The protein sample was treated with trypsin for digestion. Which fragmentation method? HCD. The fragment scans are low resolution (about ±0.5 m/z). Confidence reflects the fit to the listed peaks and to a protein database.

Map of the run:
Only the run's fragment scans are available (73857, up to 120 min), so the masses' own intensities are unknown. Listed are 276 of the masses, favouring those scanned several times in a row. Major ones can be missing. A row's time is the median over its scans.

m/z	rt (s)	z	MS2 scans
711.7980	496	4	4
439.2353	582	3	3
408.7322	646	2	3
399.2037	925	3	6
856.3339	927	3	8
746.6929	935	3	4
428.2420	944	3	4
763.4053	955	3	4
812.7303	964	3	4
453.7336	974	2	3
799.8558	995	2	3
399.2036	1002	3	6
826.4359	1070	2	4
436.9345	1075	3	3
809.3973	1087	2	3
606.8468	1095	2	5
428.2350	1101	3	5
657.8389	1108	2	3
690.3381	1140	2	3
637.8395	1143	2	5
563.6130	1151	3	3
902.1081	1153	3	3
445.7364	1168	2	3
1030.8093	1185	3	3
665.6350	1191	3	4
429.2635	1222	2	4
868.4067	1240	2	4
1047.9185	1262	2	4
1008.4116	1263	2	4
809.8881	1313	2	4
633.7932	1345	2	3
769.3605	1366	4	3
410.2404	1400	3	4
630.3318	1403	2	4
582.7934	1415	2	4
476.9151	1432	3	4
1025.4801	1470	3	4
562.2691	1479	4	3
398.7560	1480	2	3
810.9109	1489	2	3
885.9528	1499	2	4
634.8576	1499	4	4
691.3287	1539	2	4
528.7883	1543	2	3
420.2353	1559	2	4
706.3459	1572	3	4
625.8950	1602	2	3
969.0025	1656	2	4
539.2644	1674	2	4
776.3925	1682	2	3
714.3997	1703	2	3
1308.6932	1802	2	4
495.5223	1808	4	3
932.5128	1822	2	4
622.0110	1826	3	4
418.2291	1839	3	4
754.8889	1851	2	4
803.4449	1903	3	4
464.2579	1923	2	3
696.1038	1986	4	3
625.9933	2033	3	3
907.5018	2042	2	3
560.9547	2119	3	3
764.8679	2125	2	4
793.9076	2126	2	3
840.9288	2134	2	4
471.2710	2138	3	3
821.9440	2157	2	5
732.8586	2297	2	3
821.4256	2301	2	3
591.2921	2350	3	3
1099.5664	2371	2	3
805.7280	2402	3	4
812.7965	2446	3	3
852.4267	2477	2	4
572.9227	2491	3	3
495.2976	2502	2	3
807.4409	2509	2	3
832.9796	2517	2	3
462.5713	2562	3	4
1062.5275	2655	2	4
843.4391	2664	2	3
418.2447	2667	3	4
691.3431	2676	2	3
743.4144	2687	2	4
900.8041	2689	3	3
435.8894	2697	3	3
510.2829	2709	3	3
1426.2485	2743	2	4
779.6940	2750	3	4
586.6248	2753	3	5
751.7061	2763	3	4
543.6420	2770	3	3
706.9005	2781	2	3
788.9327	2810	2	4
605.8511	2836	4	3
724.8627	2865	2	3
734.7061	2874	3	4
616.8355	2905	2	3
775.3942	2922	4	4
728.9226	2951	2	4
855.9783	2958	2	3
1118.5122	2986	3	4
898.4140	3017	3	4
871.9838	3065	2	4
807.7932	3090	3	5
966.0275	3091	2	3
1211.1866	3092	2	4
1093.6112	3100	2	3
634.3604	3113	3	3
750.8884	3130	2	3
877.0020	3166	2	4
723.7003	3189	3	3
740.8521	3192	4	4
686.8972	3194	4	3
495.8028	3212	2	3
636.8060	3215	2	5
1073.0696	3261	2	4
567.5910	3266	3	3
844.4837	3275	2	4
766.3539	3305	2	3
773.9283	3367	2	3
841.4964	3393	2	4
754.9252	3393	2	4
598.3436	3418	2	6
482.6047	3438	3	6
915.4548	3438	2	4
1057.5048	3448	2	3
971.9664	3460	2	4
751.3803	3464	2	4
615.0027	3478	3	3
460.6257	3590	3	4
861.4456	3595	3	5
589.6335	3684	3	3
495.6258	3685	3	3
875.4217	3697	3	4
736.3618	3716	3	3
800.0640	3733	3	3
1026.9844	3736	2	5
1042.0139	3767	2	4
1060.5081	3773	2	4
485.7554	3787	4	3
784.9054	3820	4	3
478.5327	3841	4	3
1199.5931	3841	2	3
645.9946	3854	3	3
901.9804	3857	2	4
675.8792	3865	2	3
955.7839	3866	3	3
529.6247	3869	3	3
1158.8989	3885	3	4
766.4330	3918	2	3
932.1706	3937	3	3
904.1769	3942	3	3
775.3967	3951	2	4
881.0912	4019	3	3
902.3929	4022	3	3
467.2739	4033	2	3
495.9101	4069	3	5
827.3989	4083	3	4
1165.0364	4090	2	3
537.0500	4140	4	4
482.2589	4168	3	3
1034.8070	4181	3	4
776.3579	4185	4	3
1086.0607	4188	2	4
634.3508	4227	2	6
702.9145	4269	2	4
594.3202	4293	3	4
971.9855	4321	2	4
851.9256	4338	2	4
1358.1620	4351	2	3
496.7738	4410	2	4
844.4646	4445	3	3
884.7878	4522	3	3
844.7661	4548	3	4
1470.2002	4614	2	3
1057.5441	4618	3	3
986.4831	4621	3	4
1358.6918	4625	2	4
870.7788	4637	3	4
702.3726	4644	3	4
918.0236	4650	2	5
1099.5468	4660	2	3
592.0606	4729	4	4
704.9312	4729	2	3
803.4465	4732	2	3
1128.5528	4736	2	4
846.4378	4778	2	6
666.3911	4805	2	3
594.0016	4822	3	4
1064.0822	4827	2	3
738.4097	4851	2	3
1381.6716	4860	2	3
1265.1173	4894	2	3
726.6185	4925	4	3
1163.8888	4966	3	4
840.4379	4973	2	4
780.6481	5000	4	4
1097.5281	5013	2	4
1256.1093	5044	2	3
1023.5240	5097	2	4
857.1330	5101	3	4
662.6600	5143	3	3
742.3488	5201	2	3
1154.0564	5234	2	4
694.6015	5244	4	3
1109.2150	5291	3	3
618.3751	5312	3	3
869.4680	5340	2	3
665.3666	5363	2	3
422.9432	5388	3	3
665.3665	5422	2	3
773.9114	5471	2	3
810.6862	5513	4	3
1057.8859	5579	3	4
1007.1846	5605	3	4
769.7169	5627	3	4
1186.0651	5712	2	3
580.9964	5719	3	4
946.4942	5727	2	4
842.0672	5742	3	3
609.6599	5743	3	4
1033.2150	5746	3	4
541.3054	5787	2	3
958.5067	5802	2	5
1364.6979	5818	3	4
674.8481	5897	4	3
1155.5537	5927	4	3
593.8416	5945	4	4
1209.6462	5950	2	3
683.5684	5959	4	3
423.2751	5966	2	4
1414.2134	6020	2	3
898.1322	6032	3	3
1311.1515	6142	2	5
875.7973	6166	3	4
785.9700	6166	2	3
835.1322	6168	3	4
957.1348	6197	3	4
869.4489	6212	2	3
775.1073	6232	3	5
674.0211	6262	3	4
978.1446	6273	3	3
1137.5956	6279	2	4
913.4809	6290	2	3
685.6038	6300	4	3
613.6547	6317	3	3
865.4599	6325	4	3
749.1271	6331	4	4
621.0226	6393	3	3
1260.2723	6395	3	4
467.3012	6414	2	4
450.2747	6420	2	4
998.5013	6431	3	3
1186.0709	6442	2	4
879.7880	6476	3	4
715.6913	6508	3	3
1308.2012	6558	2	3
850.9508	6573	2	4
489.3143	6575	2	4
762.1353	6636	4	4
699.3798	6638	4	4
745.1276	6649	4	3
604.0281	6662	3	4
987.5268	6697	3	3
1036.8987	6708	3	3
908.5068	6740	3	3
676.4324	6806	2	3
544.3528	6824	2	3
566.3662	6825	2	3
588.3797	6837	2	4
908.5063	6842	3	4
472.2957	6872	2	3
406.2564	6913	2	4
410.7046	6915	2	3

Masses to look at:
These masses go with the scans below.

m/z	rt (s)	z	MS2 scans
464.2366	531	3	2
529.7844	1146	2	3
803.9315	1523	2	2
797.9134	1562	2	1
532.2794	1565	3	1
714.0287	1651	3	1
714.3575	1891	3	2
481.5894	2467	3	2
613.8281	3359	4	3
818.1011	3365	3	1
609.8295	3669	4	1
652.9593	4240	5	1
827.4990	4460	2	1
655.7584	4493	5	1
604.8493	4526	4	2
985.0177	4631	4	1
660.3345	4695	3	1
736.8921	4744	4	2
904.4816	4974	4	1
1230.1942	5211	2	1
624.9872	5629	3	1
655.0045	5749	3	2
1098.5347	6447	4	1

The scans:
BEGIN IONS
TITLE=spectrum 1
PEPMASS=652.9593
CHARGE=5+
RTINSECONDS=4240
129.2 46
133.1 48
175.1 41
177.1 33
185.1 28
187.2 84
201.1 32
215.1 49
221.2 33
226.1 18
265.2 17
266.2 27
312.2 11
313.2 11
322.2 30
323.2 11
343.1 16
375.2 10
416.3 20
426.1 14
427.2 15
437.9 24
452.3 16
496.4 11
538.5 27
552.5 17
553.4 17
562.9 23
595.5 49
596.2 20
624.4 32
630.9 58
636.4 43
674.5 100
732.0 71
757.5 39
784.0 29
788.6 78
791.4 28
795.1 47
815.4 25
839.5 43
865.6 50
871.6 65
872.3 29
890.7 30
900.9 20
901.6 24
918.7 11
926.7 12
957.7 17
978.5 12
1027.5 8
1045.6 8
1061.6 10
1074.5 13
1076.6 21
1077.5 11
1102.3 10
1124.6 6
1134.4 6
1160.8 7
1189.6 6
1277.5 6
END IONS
Annotated peaks:
* 175.1 = y1
* 416.3 = y3
* 437.9 = y7 2+
* 562.9 = y16 3+
* 595.5 = y10 2+
* 624.4 = y5
* 630.9 = y11 2+
* 674.5 = b14 2+ or y12 2+
* 732.0 = b15 2+
* 788.6 = b16 2+
* 795.1 = y15 2+
* 865.6 = b18 2+
* 900.9 = b19 2+
* 957.7 = y18 2+ or b20 2+
* 1027.5 = b22-H2O 2+
* 1076.6 = y9
* 1077.5 = y9 isotope
* 1189.6 = y10
Best match: KVADALANAAGHLDDLPGALSALSDLHAHKLR
Estimated confidence: 0.90
Close rivals: nothing close

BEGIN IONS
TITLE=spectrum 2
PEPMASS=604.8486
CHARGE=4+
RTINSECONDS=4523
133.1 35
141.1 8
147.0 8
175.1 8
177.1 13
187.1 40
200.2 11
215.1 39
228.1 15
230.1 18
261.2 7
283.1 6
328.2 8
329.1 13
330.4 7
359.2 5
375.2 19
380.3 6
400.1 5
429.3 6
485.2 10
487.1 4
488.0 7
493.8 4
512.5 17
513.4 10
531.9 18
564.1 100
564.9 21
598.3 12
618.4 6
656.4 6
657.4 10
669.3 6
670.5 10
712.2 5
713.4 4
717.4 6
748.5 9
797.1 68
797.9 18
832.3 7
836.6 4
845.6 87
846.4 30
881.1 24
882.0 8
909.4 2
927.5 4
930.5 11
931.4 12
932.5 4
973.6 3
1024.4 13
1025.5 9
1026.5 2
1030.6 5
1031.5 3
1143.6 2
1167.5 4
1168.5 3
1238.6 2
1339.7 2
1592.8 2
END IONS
Annotated peaks:
* 175.1 = y1
* 187.1 = a2
* 215.1 = b2
* 328.2 = b3
* 359.2 = y6 2+
* 429.3 = b4
* 531.9 = y15 3+
* 564.1 = y16 3+
* 618.4 = y5
* 656.4 = b6
* 670.5 = y12 2+
* 717.4 = y6
* 748.5 = y14 2+ or b22 3+
* 797.1 = y15 2+
* 832.3 = y7
* 836.6 = y16-H2O 2+
* 845.6 = y16 2+
* 881.1 = y17 2+
* 930.5 = y18 2+
* 931.4 = y8
* 932.5 = y8 isotope
* 1030.6 = y9
* 1031.5 = y9 isotope
* 1167.5 = y10
* 1168.5 = y10 isotope
* 1238.6 = y11
* 1339.7 = y12
* 1592.8 = y15
Best match: TLLTQVAPPGVTAHVVDVAKMIR
Estimated confidence: 0.99
Close rivals: nothing close

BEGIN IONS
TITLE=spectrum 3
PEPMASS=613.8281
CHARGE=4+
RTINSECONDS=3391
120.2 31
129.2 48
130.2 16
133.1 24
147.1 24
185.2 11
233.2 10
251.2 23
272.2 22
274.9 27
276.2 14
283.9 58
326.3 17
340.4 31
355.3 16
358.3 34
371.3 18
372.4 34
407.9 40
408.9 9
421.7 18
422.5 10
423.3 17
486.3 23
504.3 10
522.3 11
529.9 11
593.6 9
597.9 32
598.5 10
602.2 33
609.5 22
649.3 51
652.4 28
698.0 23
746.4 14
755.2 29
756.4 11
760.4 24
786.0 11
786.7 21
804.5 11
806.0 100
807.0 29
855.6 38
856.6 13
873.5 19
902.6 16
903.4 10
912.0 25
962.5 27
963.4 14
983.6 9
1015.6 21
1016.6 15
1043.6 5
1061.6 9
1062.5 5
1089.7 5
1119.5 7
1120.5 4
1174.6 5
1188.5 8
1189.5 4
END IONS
Annotated peaks:
* 120.2 = immonium F
* 129.2 = a1 or y1-H2O
* 147.1 = y1
* 276.2 = y2
* 372.4 = b6 2+
* 421.7 = b7 2+
* 423.3 = y3
* 504.3 = y12 3+
* 529.9 = b9 2+
* 602.2 = b15 3+
* 609.5 = parent-H2O 4+
* 649.3 = y5
* 698.0 = y11 2+
* 746.4 = y12-H2O 2+ or y6-H2O
* 755.2 = y12 2+
* 806.0 = y13 2+
* 855.6 = y14 2+
* 902.6 = b15 2+
* 912.0 = y15 2+
* 1015.6 = b17 2+
Best match: RKPTM[Oxidation]LVTDLTLRFDPEFEK
Estimated confidence: 0.90
Close rivals: nothing close

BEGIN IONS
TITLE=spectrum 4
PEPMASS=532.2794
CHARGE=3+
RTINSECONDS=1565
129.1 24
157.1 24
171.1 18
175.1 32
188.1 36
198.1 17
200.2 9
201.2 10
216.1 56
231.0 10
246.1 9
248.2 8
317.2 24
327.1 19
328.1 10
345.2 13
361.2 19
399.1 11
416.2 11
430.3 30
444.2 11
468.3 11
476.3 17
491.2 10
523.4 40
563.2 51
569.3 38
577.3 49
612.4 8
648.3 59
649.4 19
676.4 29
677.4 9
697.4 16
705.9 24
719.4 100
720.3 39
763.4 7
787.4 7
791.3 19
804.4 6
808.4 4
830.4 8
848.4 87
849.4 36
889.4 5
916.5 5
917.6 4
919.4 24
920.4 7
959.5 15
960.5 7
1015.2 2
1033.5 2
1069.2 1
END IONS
Annotated peaks:
* 157.1 = a2 or y1-H2O
* 175.1 = y1
* 361.2 = y3
* 476.3 = y4
* 563.2 = y5
* 676.4 = y6
* 677.4 = y6 isotope
* 705.9 = y12 2+
* 763.4 = a7
* 787.4 = y7-NH3
* 791.3 = b7
* 804.4 = y7
* 919.4 = b8
* 920.4 = b8 isotope
Best match: ALSREYAQLSDVSR
Estimated confidence: 0.99
Close rivals: nothing close

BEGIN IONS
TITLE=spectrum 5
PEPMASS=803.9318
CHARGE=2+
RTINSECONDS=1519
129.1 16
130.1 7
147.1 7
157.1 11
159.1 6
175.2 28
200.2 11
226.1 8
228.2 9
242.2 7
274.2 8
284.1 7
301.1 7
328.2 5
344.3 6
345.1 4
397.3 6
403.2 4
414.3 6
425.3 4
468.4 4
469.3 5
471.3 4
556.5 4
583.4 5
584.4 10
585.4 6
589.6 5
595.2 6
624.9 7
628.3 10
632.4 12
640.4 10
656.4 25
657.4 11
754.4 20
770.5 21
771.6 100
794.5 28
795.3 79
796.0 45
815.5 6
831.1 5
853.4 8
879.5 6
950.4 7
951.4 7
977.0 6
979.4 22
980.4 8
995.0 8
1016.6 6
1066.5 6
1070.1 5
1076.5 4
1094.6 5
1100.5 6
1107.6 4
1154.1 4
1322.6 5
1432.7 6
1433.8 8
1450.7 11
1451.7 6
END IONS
Annotated peaks:
* 129.1 = a1
* 157.1 = y1-H2O
* 159.1 = immonium W
* 175.2 = y1
* 328.2 = y3-NH3
* 628.3 = y5
* 640.4 = b6
* 754.4 = b7
* 795.3 = parent-H2O 2+
* 853.4 = y7
* 950.4 = y8-NH3
* 979.4 = b9
* 980.4 = b9 isotope
* 1066.5 = y9
* 1076.5 = b10
* 1322.6 = y12
* 1432.7 = b13
* 1433.8 = y13-NH3
* 1450.7 = y13
* 1451.7 = y13 isotope
Best match: RQGQAVNPQPWLGR
Estimated confidence: 0.99
Close rivals: nothing close

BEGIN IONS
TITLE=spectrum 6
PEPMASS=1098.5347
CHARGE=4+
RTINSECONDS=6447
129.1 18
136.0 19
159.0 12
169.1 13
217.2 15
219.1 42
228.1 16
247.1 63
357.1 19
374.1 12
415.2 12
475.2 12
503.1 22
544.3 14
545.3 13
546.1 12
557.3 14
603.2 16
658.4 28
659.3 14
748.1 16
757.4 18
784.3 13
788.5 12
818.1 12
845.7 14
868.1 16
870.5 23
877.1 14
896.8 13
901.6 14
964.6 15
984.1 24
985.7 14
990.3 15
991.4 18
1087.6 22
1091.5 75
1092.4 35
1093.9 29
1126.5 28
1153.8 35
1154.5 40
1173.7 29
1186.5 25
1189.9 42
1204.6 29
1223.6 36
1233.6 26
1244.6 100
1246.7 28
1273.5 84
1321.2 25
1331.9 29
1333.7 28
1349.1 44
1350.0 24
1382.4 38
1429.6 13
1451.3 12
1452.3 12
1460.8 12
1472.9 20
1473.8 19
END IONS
Annotated peaks:
* 136.0 = immonium Y
* 219.1 = a2
* 247.1 = b2
* 757.4 = b8
* 845.7 = y14 2+
* 1091.5 = y9
* 1092.4 = y9 isotope
* 1093.9 = parent-H2O 4+
* 1173.7 = y30 3+
* 1186.5 = y10-H2O
* 1204.6 = y10
* 1244.6 = y32 3+
* 1273.5 = y33 3+
* 1333.7 = y11
* 1349.1 = y36 3+
* 1382.4 = y37 3+
* 1429.6 = b14-NH3 or y12-NH3
* 1472.9 = y25 2+ or b27 2+
Best match: VFVGGLSPDTSEEQIKEYFGAFGEIENIELPMDTKTNER at M+1
Estimated confidence: 0.90
Close rivals: nothing close

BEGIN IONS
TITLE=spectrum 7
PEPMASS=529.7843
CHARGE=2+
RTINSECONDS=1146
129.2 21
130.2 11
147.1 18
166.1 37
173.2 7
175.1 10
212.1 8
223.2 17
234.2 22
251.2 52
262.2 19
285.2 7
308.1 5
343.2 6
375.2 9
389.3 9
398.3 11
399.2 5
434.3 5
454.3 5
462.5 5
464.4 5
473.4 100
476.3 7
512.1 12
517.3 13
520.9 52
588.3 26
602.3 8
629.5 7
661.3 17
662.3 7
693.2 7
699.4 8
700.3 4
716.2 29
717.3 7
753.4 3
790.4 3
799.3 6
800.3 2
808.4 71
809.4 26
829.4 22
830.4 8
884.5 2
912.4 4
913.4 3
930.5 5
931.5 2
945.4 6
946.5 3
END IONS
Annotated peaks:
* 129.2 = y1-H2O
* 147.1 = y1
* 223.2 = a2
* 251.2 = b2
* 262.2 = y2
* 375.2 = y3
* 398.3 = b3
* 473.4 = y8 2+
* 476.3 = y4
* 520.9 = parent-H2O 2+
* 661.3 = y6
* 662.3 = y6 isotope
* 790.4 = y7-H2O
* 808.4 = y7
* 809.4 = y7 isotope
* 884.5 = a8
* 912.4 = b8
* 913.4 = b8 isotope
* 945.4 = y8
* 946.5 = y8 isotope
Best match: IHFNATLDK
Estimated confidence: 0.99
Close rivals: nothing close

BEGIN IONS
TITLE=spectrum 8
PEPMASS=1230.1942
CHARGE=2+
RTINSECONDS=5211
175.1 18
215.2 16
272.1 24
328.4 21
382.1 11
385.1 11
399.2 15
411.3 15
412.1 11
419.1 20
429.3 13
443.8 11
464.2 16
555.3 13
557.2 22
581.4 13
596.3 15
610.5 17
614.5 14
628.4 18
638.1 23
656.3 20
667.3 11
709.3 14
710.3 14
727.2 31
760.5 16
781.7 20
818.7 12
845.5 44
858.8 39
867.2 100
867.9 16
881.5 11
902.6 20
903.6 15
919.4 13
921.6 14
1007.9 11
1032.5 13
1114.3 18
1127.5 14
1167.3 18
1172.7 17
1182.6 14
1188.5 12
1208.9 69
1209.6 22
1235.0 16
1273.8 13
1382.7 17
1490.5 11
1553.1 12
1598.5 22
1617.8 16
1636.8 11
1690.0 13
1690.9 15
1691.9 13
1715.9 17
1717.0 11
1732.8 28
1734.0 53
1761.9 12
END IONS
Annotated peaks:
* 175.1 = y1
* 411.3 = b4-H2O
* 419.1 = y3
* 429.3 = b4
* 557.2 = b5
* 656.3 = b6
* 709.3 = b7-H2O
* 710.3 = b7-NH3
* 727.2 = b7
* 867.2 = y16 2+
* 902.6 = y17 2+
* 1382.7 = y12
* 1617.8 = y15-H2O
* 1732.8 = y16
Best match: TLLTQVAPPGVTAHVVDVAK[Carbamyl]MIR
Estimated confidence: 0.40
Close rivals: nothing close

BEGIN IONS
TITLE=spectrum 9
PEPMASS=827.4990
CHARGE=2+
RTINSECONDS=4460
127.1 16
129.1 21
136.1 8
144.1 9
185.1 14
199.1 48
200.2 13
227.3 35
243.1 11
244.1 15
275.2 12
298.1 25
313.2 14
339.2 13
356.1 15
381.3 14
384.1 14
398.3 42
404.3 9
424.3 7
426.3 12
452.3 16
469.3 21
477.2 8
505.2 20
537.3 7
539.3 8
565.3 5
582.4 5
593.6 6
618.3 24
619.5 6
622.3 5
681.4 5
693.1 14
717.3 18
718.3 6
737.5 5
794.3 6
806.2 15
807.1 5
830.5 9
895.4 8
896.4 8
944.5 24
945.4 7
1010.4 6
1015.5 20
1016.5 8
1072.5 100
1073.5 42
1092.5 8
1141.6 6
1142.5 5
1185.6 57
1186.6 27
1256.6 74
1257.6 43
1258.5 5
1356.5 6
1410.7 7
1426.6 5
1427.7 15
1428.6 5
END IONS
Annotated peaks:
* 129.1 = y1-H2O
* 199.1 = a2
* 227.3 = b2
* 275.2 = y3
* 381.3 = b3-NH3
* 398.3 = b3
* 404.3 = y4
* 452.3 = b4-NH3
* 469.3 = b4
* 505.2 = y5
* 537.3 = y11 2+
* 565.3 = b5-NH3
* 582.4 = b5
* 618.3 = y6
* 619.5 = y6 isotope
* 622.3 = b6-NH3
* 717.3 = y7
* 718.3 = y7 isotope
* 830.5 = y8
* 944.5 = y9
* 945.4 = y9 isotope
* 1015.5 = y10
* 1016.5 = y10 isotope
* 1072.5 = y11
* 1073.5 = y11 isotope
* 1185.6 = y12
* 1186.6 = y12 isotope
* 1256.6 = y13
* 1257.6 = y13 isotope
* 1410.7 = y14-NH3
* 1427.7 = y14
* 1428.6 = y14 isotope
Best match: LLK[Carbamyl]ALGANLVLTEGAK
Estimated confidence: 0.90
Close rivals: nothing close

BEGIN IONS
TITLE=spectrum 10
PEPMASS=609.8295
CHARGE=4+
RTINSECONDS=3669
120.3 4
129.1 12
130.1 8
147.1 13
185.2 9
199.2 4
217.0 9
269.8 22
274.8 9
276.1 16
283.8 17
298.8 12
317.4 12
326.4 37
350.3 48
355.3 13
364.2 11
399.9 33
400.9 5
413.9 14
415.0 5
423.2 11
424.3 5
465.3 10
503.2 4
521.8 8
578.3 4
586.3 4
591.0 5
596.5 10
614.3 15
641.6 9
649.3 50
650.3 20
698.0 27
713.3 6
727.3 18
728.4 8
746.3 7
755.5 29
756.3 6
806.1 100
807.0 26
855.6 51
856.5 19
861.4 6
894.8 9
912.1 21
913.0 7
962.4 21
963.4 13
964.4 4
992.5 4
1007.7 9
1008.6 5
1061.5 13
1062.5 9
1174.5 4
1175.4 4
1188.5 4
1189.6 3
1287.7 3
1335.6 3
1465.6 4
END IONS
Relative to scan 3, the neutral mass is about 15.99 Da lighter. The peaks in common include that scan's y2, y3, y5, y11 2+, y12 2+, y13 2+, y14 2+ and y15 2+. Shifted by that mass, divided by the ion's charge: that scan's b9 2+ to 521.8, b15 2+ to 894.8, b17 2+ to 1007.7.
Annotated peaks:
* 129.1 = a1 or y1-H2O
* 147.1 = y1
* 276.1 = y2
* 364.2 = b6 2+ or b3-H2O
* 423.2 = y3
* 424.3 = y3 isotope
* 465.3 = b4-H2O
* 521.8 = b9 2+
* 578.3 = b10 2+
* 586.3 = a5
* 614.3 = b5
* 641.6 = y10 2+
* 649.3 = y5
* 650.3 = y5 isotope
* 698.0 = y11 2+
* 727.3 = b6
* 728.4 = b6 isotope
* 755.5 = y12 2+
* 806.1 = y13 2+
* 855.6 = y14 2+
* 894.8 = b15 2+
* 912.1 = y15 2+
* 1007.7 = b17 2+
Best match: RKPTMLVTDLTLRFDPEFEK
Estimated confidence: 0.99
Close rivals: nothing close

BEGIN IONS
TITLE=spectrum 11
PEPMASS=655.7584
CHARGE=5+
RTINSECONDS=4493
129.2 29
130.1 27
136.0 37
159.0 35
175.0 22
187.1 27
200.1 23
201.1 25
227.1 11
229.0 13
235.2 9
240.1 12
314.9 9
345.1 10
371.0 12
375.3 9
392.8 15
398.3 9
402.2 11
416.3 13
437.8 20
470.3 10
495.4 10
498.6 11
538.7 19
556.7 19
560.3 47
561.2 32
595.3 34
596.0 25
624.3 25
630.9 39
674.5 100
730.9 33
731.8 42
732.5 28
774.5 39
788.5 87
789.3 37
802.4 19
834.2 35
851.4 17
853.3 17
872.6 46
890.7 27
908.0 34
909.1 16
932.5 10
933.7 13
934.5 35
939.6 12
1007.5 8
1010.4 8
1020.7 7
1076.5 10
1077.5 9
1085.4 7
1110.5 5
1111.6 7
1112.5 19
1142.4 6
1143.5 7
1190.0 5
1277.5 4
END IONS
Annotated peaks: none
Best match: unknown

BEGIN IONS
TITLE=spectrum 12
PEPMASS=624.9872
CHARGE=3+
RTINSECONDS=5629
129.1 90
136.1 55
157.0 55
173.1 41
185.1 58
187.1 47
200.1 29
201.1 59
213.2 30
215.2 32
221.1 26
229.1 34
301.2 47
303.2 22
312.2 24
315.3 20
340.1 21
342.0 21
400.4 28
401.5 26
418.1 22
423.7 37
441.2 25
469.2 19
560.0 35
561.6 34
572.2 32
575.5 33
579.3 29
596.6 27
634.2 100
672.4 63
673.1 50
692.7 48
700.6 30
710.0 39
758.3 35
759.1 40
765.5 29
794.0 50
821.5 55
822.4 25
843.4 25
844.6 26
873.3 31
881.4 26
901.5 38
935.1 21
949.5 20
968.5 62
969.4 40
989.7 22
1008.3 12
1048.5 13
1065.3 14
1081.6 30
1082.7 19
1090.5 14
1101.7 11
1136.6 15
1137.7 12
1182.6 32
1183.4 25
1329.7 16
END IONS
Annotated peaks:
* 129.1 = b2
* 303.2 = y2
* 340.1 = b5-H2O
* 579.3 = y4
* 758.3 = y12 2+
* 794.0 = y13 2+
* 821.5 = y6
* 822.4 = y6 isotope
* 844.6 = y14 2+
* 873.3 = y15 2+
* 901.5 = y16 2+
* 968.5 = y7
* 969.4 = y7 isotope
* 1081.6 = y8
* 1082.7 = y8 isotope
* 1182.6 = y9
* 1329.7 = y10
Best match: AGGTADAFTLFELFERK
Estimated confidence: 0.99
Close rivals: nothing close

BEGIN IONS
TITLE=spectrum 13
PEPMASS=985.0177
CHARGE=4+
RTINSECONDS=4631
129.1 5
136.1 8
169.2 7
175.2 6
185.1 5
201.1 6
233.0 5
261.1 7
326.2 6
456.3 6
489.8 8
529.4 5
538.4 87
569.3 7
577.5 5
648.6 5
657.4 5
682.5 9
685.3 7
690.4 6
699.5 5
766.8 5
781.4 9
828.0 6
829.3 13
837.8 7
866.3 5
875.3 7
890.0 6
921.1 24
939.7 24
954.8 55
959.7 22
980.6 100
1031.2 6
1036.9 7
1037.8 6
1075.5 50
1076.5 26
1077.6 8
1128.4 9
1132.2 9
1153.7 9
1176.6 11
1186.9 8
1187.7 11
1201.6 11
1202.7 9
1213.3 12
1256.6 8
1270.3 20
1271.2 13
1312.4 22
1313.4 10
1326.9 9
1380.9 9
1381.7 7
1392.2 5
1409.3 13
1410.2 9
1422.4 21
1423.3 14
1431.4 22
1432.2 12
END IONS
Annotated peaks:
* 175.2 = y1
* 489.8 = y9 2+
* 538.4 = y10 2+
* 577.5 = b10 2+
* 657.4 = y12 2+
* 699.5 = b12 2+
* 829.3 = b7
* 921.1 = b25 3+
* 954.8 = b26 3+
* 980.6 = parent-H2O 4+
* 1075.5 = y10
* 1076.5 = y10 isotope
* 1153.7 = b10
* 1176.6 = y11
* 1213.3 = y22 2+
* 1256.6 = a11
* 1270.3 = y24 2+
* 1312.4 = b24 2+
* 1326.9 = y25 2+
* 1380.9 = b25 2+
* 1392.2 = y26 2+
* 1422.4 = b26-H2O 2+
* 1431.4 = b26 2+
Best match: DESIRLDKPVMLGGPLAEDRGFILHTPPSNFASSIR at M+1
Estimated confidence: 0.90
Close rivals: nothing close

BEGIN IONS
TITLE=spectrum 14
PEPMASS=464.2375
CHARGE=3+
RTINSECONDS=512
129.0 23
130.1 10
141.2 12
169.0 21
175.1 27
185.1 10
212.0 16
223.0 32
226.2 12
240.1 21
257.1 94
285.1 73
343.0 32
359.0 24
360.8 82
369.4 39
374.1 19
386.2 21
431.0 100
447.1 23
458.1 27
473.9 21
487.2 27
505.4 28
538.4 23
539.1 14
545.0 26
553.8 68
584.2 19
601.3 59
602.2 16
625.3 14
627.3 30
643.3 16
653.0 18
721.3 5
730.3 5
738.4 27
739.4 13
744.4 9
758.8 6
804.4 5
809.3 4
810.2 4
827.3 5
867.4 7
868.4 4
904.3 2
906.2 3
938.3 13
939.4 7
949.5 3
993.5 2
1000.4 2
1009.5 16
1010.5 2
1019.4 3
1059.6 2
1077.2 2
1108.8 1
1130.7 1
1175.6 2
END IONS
Annotated peaks:
* 175.1 = y1
* 257.1 = a2
* 285.1 = b2 or y2-H2O
* 369.4 = y6 2+ or y10 3+
* 374.1 = y3
* 458.1 = parent-H2O 3+
* 487.2 = y4
* 505.4 = y9 2+
* 545.0 = b10 2+ or y10-H2O 2+
* 553.8 = y10 2+
* 584.2 = y5-NH3
* 601.3 = y5
* 602.2 = y5 isotope
* 627.3 = y11 2+
* 721.3 = y6-NH3
* 738.4 = y6
* 739.4 = y6 isotope
* 867.4 = y7
* 868.4 = y7 isotope
* 904.3 = b8
* 938.3 = y8
* 939.4 = y8 isotope
* 1009.5 = y9
* 1010.5 = y9 isotope
Best match: HFPAAEHNLAQR
Estimated confidence: 0.99
Close rivals: nothing close

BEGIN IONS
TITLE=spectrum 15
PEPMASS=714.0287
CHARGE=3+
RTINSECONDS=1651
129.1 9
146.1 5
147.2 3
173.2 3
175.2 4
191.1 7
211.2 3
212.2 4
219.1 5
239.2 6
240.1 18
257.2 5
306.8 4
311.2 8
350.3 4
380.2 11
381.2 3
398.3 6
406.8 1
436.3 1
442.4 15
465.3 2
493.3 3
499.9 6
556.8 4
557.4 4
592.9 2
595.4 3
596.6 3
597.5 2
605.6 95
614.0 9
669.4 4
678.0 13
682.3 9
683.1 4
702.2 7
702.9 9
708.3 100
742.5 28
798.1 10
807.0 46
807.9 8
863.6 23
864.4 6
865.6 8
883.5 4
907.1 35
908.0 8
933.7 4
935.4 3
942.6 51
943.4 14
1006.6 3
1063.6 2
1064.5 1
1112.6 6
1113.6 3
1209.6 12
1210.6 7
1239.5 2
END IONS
Annotated peaks:
* 129.1 = b2 2+
* 175.2 = y1
* 239.2 = b2-H2O
* 240.1 = b2-NH3
* 257.2 = b2
* 306.8 = y5 2+
* 311.2 = b3-NH3
* 350.3 = y6 2+
* 398.3 = b4-NH3
* 442.4 = y8 2+
* 499.9 = y9 2+
* 556.8 = y10 2+
* 595.4 = y5-NH3
* 614.0 = y11 2+
* 678.0 = y12 2+
* 682.3 = y6-NH3
* 708.3 = parent-H2O 3+
* 742.5 = y13 2+
* 798.1 = y14-H2O 2+
* 807.0 = y14 2+
* 863.6 = y15 2+
* 865.6 = y8-H2O
* 883.5 = y8
* 907.1 = y16 2+
* 942.6 = y17 2+
* 1006.6 = y18 2+
* 1112.6 = y10
* 1113.6 = y10 isotope
* 1209.6 = y11-NH3
* 1210.6 = y11-NH3 isotope
Best match: QQASLEEQNNDALSPAIRR
Estimated confidence: 0.99
Close rivals: nothing close

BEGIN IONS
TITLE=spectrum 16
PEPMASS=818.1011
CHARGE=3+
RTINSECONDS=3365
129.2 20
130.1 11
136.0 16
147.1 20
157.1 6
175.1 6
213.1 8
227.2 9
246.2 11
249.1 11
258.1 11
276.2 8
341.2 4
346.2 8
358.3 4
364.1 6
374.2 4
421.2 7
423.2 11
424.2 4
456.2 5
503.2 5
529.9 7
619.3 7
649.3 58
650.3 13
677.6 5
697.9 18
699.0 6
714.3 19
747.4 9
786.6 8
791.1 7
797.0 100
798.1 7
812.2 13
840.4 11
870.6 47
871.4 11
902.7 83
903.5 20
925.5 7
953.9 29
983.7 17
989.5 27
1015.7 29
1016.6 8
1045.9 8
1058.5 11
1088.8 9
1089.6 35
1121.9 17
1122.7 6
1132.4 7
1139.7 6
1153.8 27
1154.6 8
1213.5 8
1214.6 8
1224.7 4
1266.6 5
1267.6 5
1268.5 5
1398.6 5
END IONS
The same neutral mass as scan 3, at another charge and at about the same time. The peaks in common include scan 3's b9 2+, b15 2+, b17 2+, y1, y2, y3, y5 and y11 2+.
Annotated peaks:
* 129.2 = a1 or y1-H2O
* 147.1 = y1
* 258.1 = y2-H2O
* 276.2 = y2
* 364.1 = b3-H2O
* 423.2 = y3
* 424.2 = y3 isotope
* 456.2 = y7 2+
* 529.9 = b9 2+
* 649.3 = y5
* 650.3 = y5 isotope
* 697.9 = y11 2+
* 797.0 = y13-H2O 2+
* 812.2 = parent-H2O 3+
* 902.7 = b15 2+
* 925.5 = b8-H2O
* 1015.7 = b17 2+
* 1058.5 = b9
* 1089.6 = b18 2+
* 1139.7 = y19-H2O 2+
* 1153.8 = b19 2+
Best match: RKPTM[Oxidation]LVTDLTLRFDPEFEK
Estimated confidence: 0.90
Close rivals: nothing close

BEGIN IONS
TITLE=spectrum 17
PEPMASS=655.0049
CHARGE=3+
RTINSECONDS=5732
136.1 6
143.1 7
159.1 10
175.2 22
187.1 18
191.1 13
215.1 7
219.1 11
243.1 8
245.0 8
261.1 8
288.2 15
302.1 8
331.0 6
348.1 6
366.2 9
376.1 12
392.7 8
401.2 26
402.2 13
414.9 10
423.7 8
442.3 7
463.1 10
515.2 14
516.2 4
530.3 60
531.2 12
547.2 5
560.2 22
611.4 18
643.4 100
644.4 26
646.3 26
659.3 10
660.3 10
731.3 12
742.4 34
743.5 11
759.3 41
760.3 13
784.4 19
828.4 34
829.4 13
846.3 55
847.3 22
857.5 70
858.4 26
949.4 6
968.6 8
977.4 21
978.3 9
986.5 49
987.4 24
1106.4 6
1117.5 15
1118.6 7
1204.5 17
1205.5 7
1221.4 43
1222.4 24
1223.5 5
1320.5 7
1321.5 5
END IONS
Annotated peaks:
* 159.1 = a2
* 175.2 = y1
* 187.1 = b2
* 288.2 = y2
* 401.2 = y3
* 414.9 = b8-H2O 2+
* 423.7 = b8 2+
* 515.2 = b5
* 516.2 = b5 isotope
* 530.3 = y4
* 531.2 = y4 isotope
* 611.4 = b11 2+
* 643.4 = y5
* 644.4 = y5 isotope
* 646.3 = b6
* 659.3 = y11 2+
* 731.3 = a7
* 742.4 = y6
* 743.5 = y6 isotope
* 759.3 = b7
* 760.3 = b7 isotope
* 828.4 = b8-H2O
* 829.4 = b8-H2O isotope
* 846.3 = b8
* 847.3 = b8 isotope
* 857.5 = y7
* 858.4 = y7 isotope
* 949.4 = a9
* 968.6 = y8-H2O
* 977.4 = b9
* 978.3 = b9 isotope
* 986.5 = y8
* 987.4 = y8 isotope
* 1106.4 = b10
* 1117.5 = y9
* 1118.6 = y9 isotope
* 1204.5 = y10
* 1205.5 = y10 isotope
* 1221.4 = b11
* 1222.4 = b11 isotope
* 1320.5 = b12
* 1321.5 = b12 isotope
Best match: VSRGDMLSMEDVLEILR
Estimated confidence: 0.99
Close rivals: nothing close

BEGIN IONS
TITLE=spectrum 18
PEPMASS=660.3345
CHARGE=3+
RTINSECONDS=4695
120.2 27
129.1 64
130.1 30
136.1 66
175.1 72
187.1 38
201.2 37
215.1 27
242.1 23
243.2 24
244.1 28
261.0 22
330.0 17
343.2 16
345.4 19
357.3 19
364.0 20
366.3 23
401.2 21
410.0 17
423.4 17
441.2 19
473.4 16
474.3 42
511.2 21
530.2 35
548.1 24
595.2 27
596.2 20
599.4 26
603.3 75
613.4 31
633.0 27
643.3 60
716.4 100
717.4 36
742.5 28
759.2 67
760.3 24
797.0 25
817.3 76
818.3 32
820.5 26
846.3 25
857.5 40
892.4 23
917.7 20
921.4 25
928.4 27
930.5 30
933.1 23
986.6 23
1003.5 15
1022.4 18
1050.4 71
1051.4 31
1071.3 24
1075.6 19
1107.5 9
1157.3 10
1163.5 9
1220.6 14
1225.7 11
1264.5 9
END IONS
Against scan 17, the neutral mass is about 15.99 Da heavier. Shared peaks include that scan's b7, y1, y3, y4, y5, y6, y7 and y8. Moved by the same mass: scan 17's y10 to 1220.6.
Annotated peaks:
* 175.1 = y1
* 187.1 = b2
* 343.2 = b3
* 401.2 = y3
* 530.2 = y4
* 643.3 = y5
* 716.4 = b13-H2O 2+
* 742.5 = y6
* 759.2 = b7
* 760.3 = b7 isotope
* 846.3 = b8 or b15 2+
* 857.5 = y7
* 986.6 = y8
* 1220.6 = y10
Best match: VSRGDMLSM[Oxidation]EDVLEILR
Estimated confidence: 0.95
Close rivals: nothing close

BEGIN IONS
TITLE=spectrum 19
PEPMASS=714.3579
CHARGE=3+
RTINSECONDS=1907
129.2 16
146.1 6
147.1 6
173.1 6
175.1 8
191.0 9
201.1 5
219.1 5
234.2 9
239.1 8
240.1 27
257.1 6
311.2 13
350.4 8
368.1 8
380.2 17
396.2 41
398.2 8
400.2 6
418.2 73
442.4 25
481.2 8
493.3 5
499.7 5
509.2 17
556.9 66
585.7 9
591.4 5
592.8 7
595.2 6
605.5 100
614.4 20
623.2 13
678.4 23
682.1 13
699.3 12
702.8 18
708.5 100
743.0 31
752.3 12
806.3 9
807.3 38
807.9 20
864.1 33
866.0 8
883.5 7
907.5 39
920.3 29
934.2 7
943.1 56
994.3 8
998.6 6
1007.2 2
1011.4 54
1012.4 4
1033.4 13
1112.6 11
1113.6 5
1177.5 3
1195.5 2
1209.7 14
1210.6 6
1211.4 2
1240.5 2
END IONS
Compared with scan 15, the neutral mass is about 0.99 Da heavier. Recurring here: scan 15's y10, y10 2+, y11 2+, y12 2+, y13 2+, y14 2+, y15 2+ and y16 2+.
Annotated peaks:
* 129.2 = b2 2+
* 175.1 = y1
* 239.1 = b2-H2O
* 240.1 = b2-NH3
* 257.1 = b2
* 311.2 = b3-NH3
* 350.4 = y6 2+
* 398.2 = b4-NH3
* 442.4 = y8 2+
* 499.7 = y9 2+
* 556.9 = y10 2+
* 605.5 = y16 3+ or y11-H2O 2+
* 614.4 = y11 2+
* 678.4 = y12 2+
* 699.3 = y6
* 708.5 = parent-H2O 3+
* 743.0 = y13 2+
* 807.3 = y14 2+
* 864.1 = y15 2+
* 883.5 = y8
* 907.5 = y16 2+
* 943.1 = y17 2+
* 998.6 = y9
* 1007.2 = y18 2+
* 1112.6 = y10
* 1113.6 = y10 isotope
* 1209.7 = y11-H2O
* 1240.5 = b11-H2O
Best match: QQASLEEQN[Deamidated]NDALSPAIRR
Estimated confidence: 0.90
Close rivals: QQASLEEQNN[Deamidated]DALSPAIRR, probability 0.10
Localization is not certain.

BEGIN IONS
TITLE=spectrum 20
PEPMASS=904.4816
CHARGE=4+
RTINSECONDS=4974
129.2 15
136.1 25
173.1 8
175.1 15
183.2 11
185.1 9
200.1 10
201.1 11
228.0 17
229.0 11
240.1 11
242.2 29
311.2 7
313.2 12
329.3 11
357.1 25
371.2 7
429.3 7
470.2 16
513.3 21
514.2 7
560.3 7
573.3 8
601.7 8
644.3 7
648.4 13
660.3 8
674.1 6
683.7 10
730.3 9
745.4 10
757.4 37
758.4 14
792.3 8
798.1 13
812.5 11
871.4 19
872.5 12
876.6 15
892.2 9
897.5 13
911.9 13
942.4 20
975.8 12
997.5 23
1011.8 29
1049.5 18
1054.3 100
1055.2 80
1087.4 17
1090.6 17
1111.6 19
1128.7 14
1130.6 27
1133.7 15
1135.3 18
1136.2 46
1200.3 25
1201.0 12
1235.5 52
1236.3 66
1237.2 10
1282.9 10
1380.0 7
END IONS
Annotated peaks:
* 129.2 = b2
* 136.1 = immonium Y
* 173.1 = y3 2+
* 175.1 = y1
* 200.1 = a3
* 228.0 = b3
* 357.1 = b4
* 470.2 = b5
* 513.3 = y5
* 514.2 = y5 isotope
* 648.4 = b12 2+
* 660.3 = y6
* 730.3 = b7
* 757.4 = y7
* 758.4 = y7 isotope
* 798.1 = b15 2+
* 812.5 = y22 3+
* 892.2 = b24 3+
* 897.5 = b17 2+ or b9-H2O
* 911.9 = y16 2+
* 975.8 = y17 2+
* 997.5 = b19 2+
* 1011.8 = y27 3+
* 1049.5 = y28 3+
* 1111.6 = y20 2+
* 1128.7 = b21 2+
* 1200.3 = b22 2+
Best match: GAVEIIFKGHQDVEAAQAEYVE[Methyl]KFAIPFPAAVR
Estimated confidence: 0.65
Close rivals: GAVEIIFKGHQDVEAAQAEYVEK[Methyl]FAIPFPAAVR, probability 0.10; GAVEIIFKGHQDVEAAQAE[Methyl]YVEKFAIPFPAAVR, probability 0.05
Localization is not certain.

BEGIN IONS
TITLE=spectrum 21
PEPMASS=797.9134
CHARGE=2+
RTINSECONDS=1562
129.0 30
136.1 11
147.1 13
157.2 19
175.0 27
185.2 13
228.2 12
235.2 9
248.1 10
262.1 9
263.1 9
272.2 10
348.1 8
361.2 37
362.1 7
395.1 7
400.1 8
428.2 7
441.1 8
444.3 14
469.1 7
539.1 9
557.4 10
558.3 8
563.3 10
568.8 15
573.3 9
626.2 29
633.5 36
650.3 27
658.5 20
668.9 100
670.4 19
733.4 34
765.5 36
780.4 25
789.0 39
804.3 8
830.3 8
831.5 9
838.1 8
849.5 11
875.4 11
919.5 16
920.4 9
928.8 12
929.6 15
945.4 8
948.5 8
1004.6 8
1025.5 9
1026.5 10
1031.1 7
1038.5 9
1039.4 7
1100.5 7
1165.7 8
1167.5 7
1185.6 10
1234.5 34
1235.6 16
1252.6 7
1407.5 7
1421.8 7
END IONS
The same neutral mass as scan 4, in a different charge state and at about the same time. Shared peaks include that scan's b8, y1, y3, y5 and y7.
Annotated peaks:
* 136.1 = immonium Y
* 157.2 = a2 or y1-H2O
* 175.0 = y1
* 185.2 = b2
* 262.1 = y2
* 272.2 = b3
* 361.2 = y3
* 362.1 = y3 isotope
* 400.1 = a4
* 428.2 = b4
* 563.3 = y5
* 789.0 = parent-H2O 2+
* 804.3 = y7
* 875.4 = y8
* 919.5 = b8
* 920.4 = b8 isotope
* 1004.6 = a9
* 1038.5 = y9
* 1039.4 = y9 isotope
* 1167.5 = y10
* 1234.5 = b11
* 1235.6 = b11 isotope
Best match: ALSREYAQLSDVSR
Estimated confidence: 0.99
Close rivals: nothing close

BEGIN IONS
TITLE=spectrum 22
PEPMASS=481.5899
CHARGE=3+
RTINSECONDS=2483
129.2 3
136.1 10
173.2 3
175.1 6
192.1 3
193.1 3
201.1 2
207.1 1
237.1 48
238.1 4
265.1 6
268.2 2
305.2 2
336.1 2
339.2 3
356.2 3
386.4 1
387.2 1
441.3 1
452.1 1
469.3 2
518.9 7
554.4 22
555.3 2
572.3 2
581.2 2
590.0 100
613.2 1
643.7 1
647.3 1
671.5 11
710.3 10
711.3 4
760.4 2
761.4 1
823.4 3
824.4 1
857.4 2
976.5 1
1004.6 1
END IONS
Annotated peaks:
* 136.1 = immonium Y
* 175.1 = y1
* 237.1 = a2
* 265.1 = b2
* 336.1 = b3
* 356.2 = y6 2+
* 469.3 = y3
* 518.9 = y9 2+
* 554.4 = y10 2+
* 590.0 = y11 2+
* 671.5 = y12 2+
* 710.3 = y6
* 711.3 = y6 isotope
* 823.4 = y7
* 824.4 = y7 isotope
Best match: TYAAGRIPGSFFR
Estimated confidence: 0.99
Close rivals: nothing close

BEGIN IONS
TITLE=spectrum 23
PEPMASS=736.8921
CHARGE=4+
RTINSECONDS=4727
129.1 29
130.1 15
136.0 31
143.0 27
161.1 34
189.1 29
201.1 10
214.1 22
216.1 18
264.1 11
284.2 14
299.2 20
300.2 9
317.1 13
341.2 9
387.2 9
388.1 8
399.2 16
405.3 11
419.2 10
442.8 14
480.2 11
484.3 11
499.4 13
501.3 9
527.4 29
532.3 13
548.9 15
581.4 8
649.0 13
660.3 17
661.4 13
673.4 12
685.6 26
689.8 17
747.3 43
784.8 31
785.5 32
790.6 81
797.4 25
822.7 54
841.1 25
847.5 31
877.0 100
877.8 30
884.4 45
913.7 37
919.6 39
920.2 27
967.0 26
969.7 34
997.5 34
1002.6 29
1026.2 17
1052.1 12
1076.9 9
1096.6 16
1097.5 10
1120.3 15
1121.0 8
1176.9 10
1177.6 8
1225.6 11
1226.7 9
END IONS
Annotated peaks:
* 136.0 = immonium Y
* 161.1 = a2
* 189.1 = b2
* 299.2 = b3-H2O
* 317.1 = b3
* 399.2 = y6 2+
* 419.2 = y3
* 442.8 = y7 2+
* 480.2 = b4
* 499.4 = y8 2+
* 527.4 = y14 3+
* 532.3 = y4
* 548.9 = y9 2+
* 649.0 = y11 2+
* 660.3 = y5
* 747.3 = y20 3+
* 784.8 = y21 3+
* 790.6 = y14 2+
* 797.4 = y6
* 822.7 = y22 3+
* 841.1 = y15 2+
* 877.0 = y23 3+
* 884.4 = y7
* 919.6 = y24 3+
* 969.7 = y17 2+
* 997.5 = y8
* 1026.2 = y18 2+
* 1076.9 = y19 2+
* 1096.6 = y9
* 1097.5 = y9 isotope
* 1120.3 = y20 2+
* 1176.9 = y21 2+
* 1225.6 = y10
* 1226.7 = y10 isotope
Best match: TSQYLLSTLKETPADAEVISHQLMLR
Estimated confidence: 0.99
Close rivals: nothing close

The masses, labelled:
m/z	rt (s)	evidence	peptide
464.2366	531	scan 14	HFPAAEHNLAQR
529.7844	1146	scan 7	IHFNATLDK
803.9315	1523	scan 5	RQGQAVNPQPWLGR
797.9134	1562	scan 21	ALSREYAQLSDVSR
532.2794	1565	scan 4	ALSREYAQLSDVSR
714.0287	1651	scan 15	QQASLEEQNNDALSPAIRR
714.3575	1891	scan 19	QQASLEEQN[Deamidated]NDALSPAIRR (site uncertain)
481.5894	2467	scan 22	TYAAGRIPGSFFR
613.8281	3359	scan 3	RKPTM[Oxidation]LVTDLTLRFDPEFEK
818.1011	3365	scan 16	RKPTM[Oxidation]LVTDLTLRFDPEFEK
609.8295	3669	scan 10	RKPTMLVTDLTLRFDPEFEK
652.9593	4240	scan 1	KVADALANAAGHLDDLPGALSALSDLHAHKLR
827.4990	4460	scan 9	LLK[Carbamyl]ALGANLVLTEGAK
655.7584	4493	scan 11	unlabelled
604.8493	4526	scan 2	TLLTQVAPPGVTAHVVDVAKMIR
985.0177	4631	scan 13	DESIRLDKPVMLGGPLAEDRGFILHTPPSNFASSIR at M+1
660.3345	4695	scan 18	VSRGDMLSM[Oxidation]EDVLEILR
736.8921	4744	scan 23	TSQYLLSTLKETPADAEVISHQLMLR
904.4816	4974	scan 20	GAVEIIFKGHQDVEAAQAEYVE[Methyl]KFAIPFPAAVR (site uncertain)
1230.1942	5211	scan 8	TLLTQVAPPGVTAHVVDVAK[Carbamyl]MIR (only a guess)
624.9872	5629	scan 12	AGGTADAFTLFELFERK
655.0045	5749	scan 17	VSRGDMLSMEDVLEILR
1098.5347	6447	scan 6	VFVGGLSPDTSEEQIKEYFGAFGEIENIELPMDTKTNER at M+1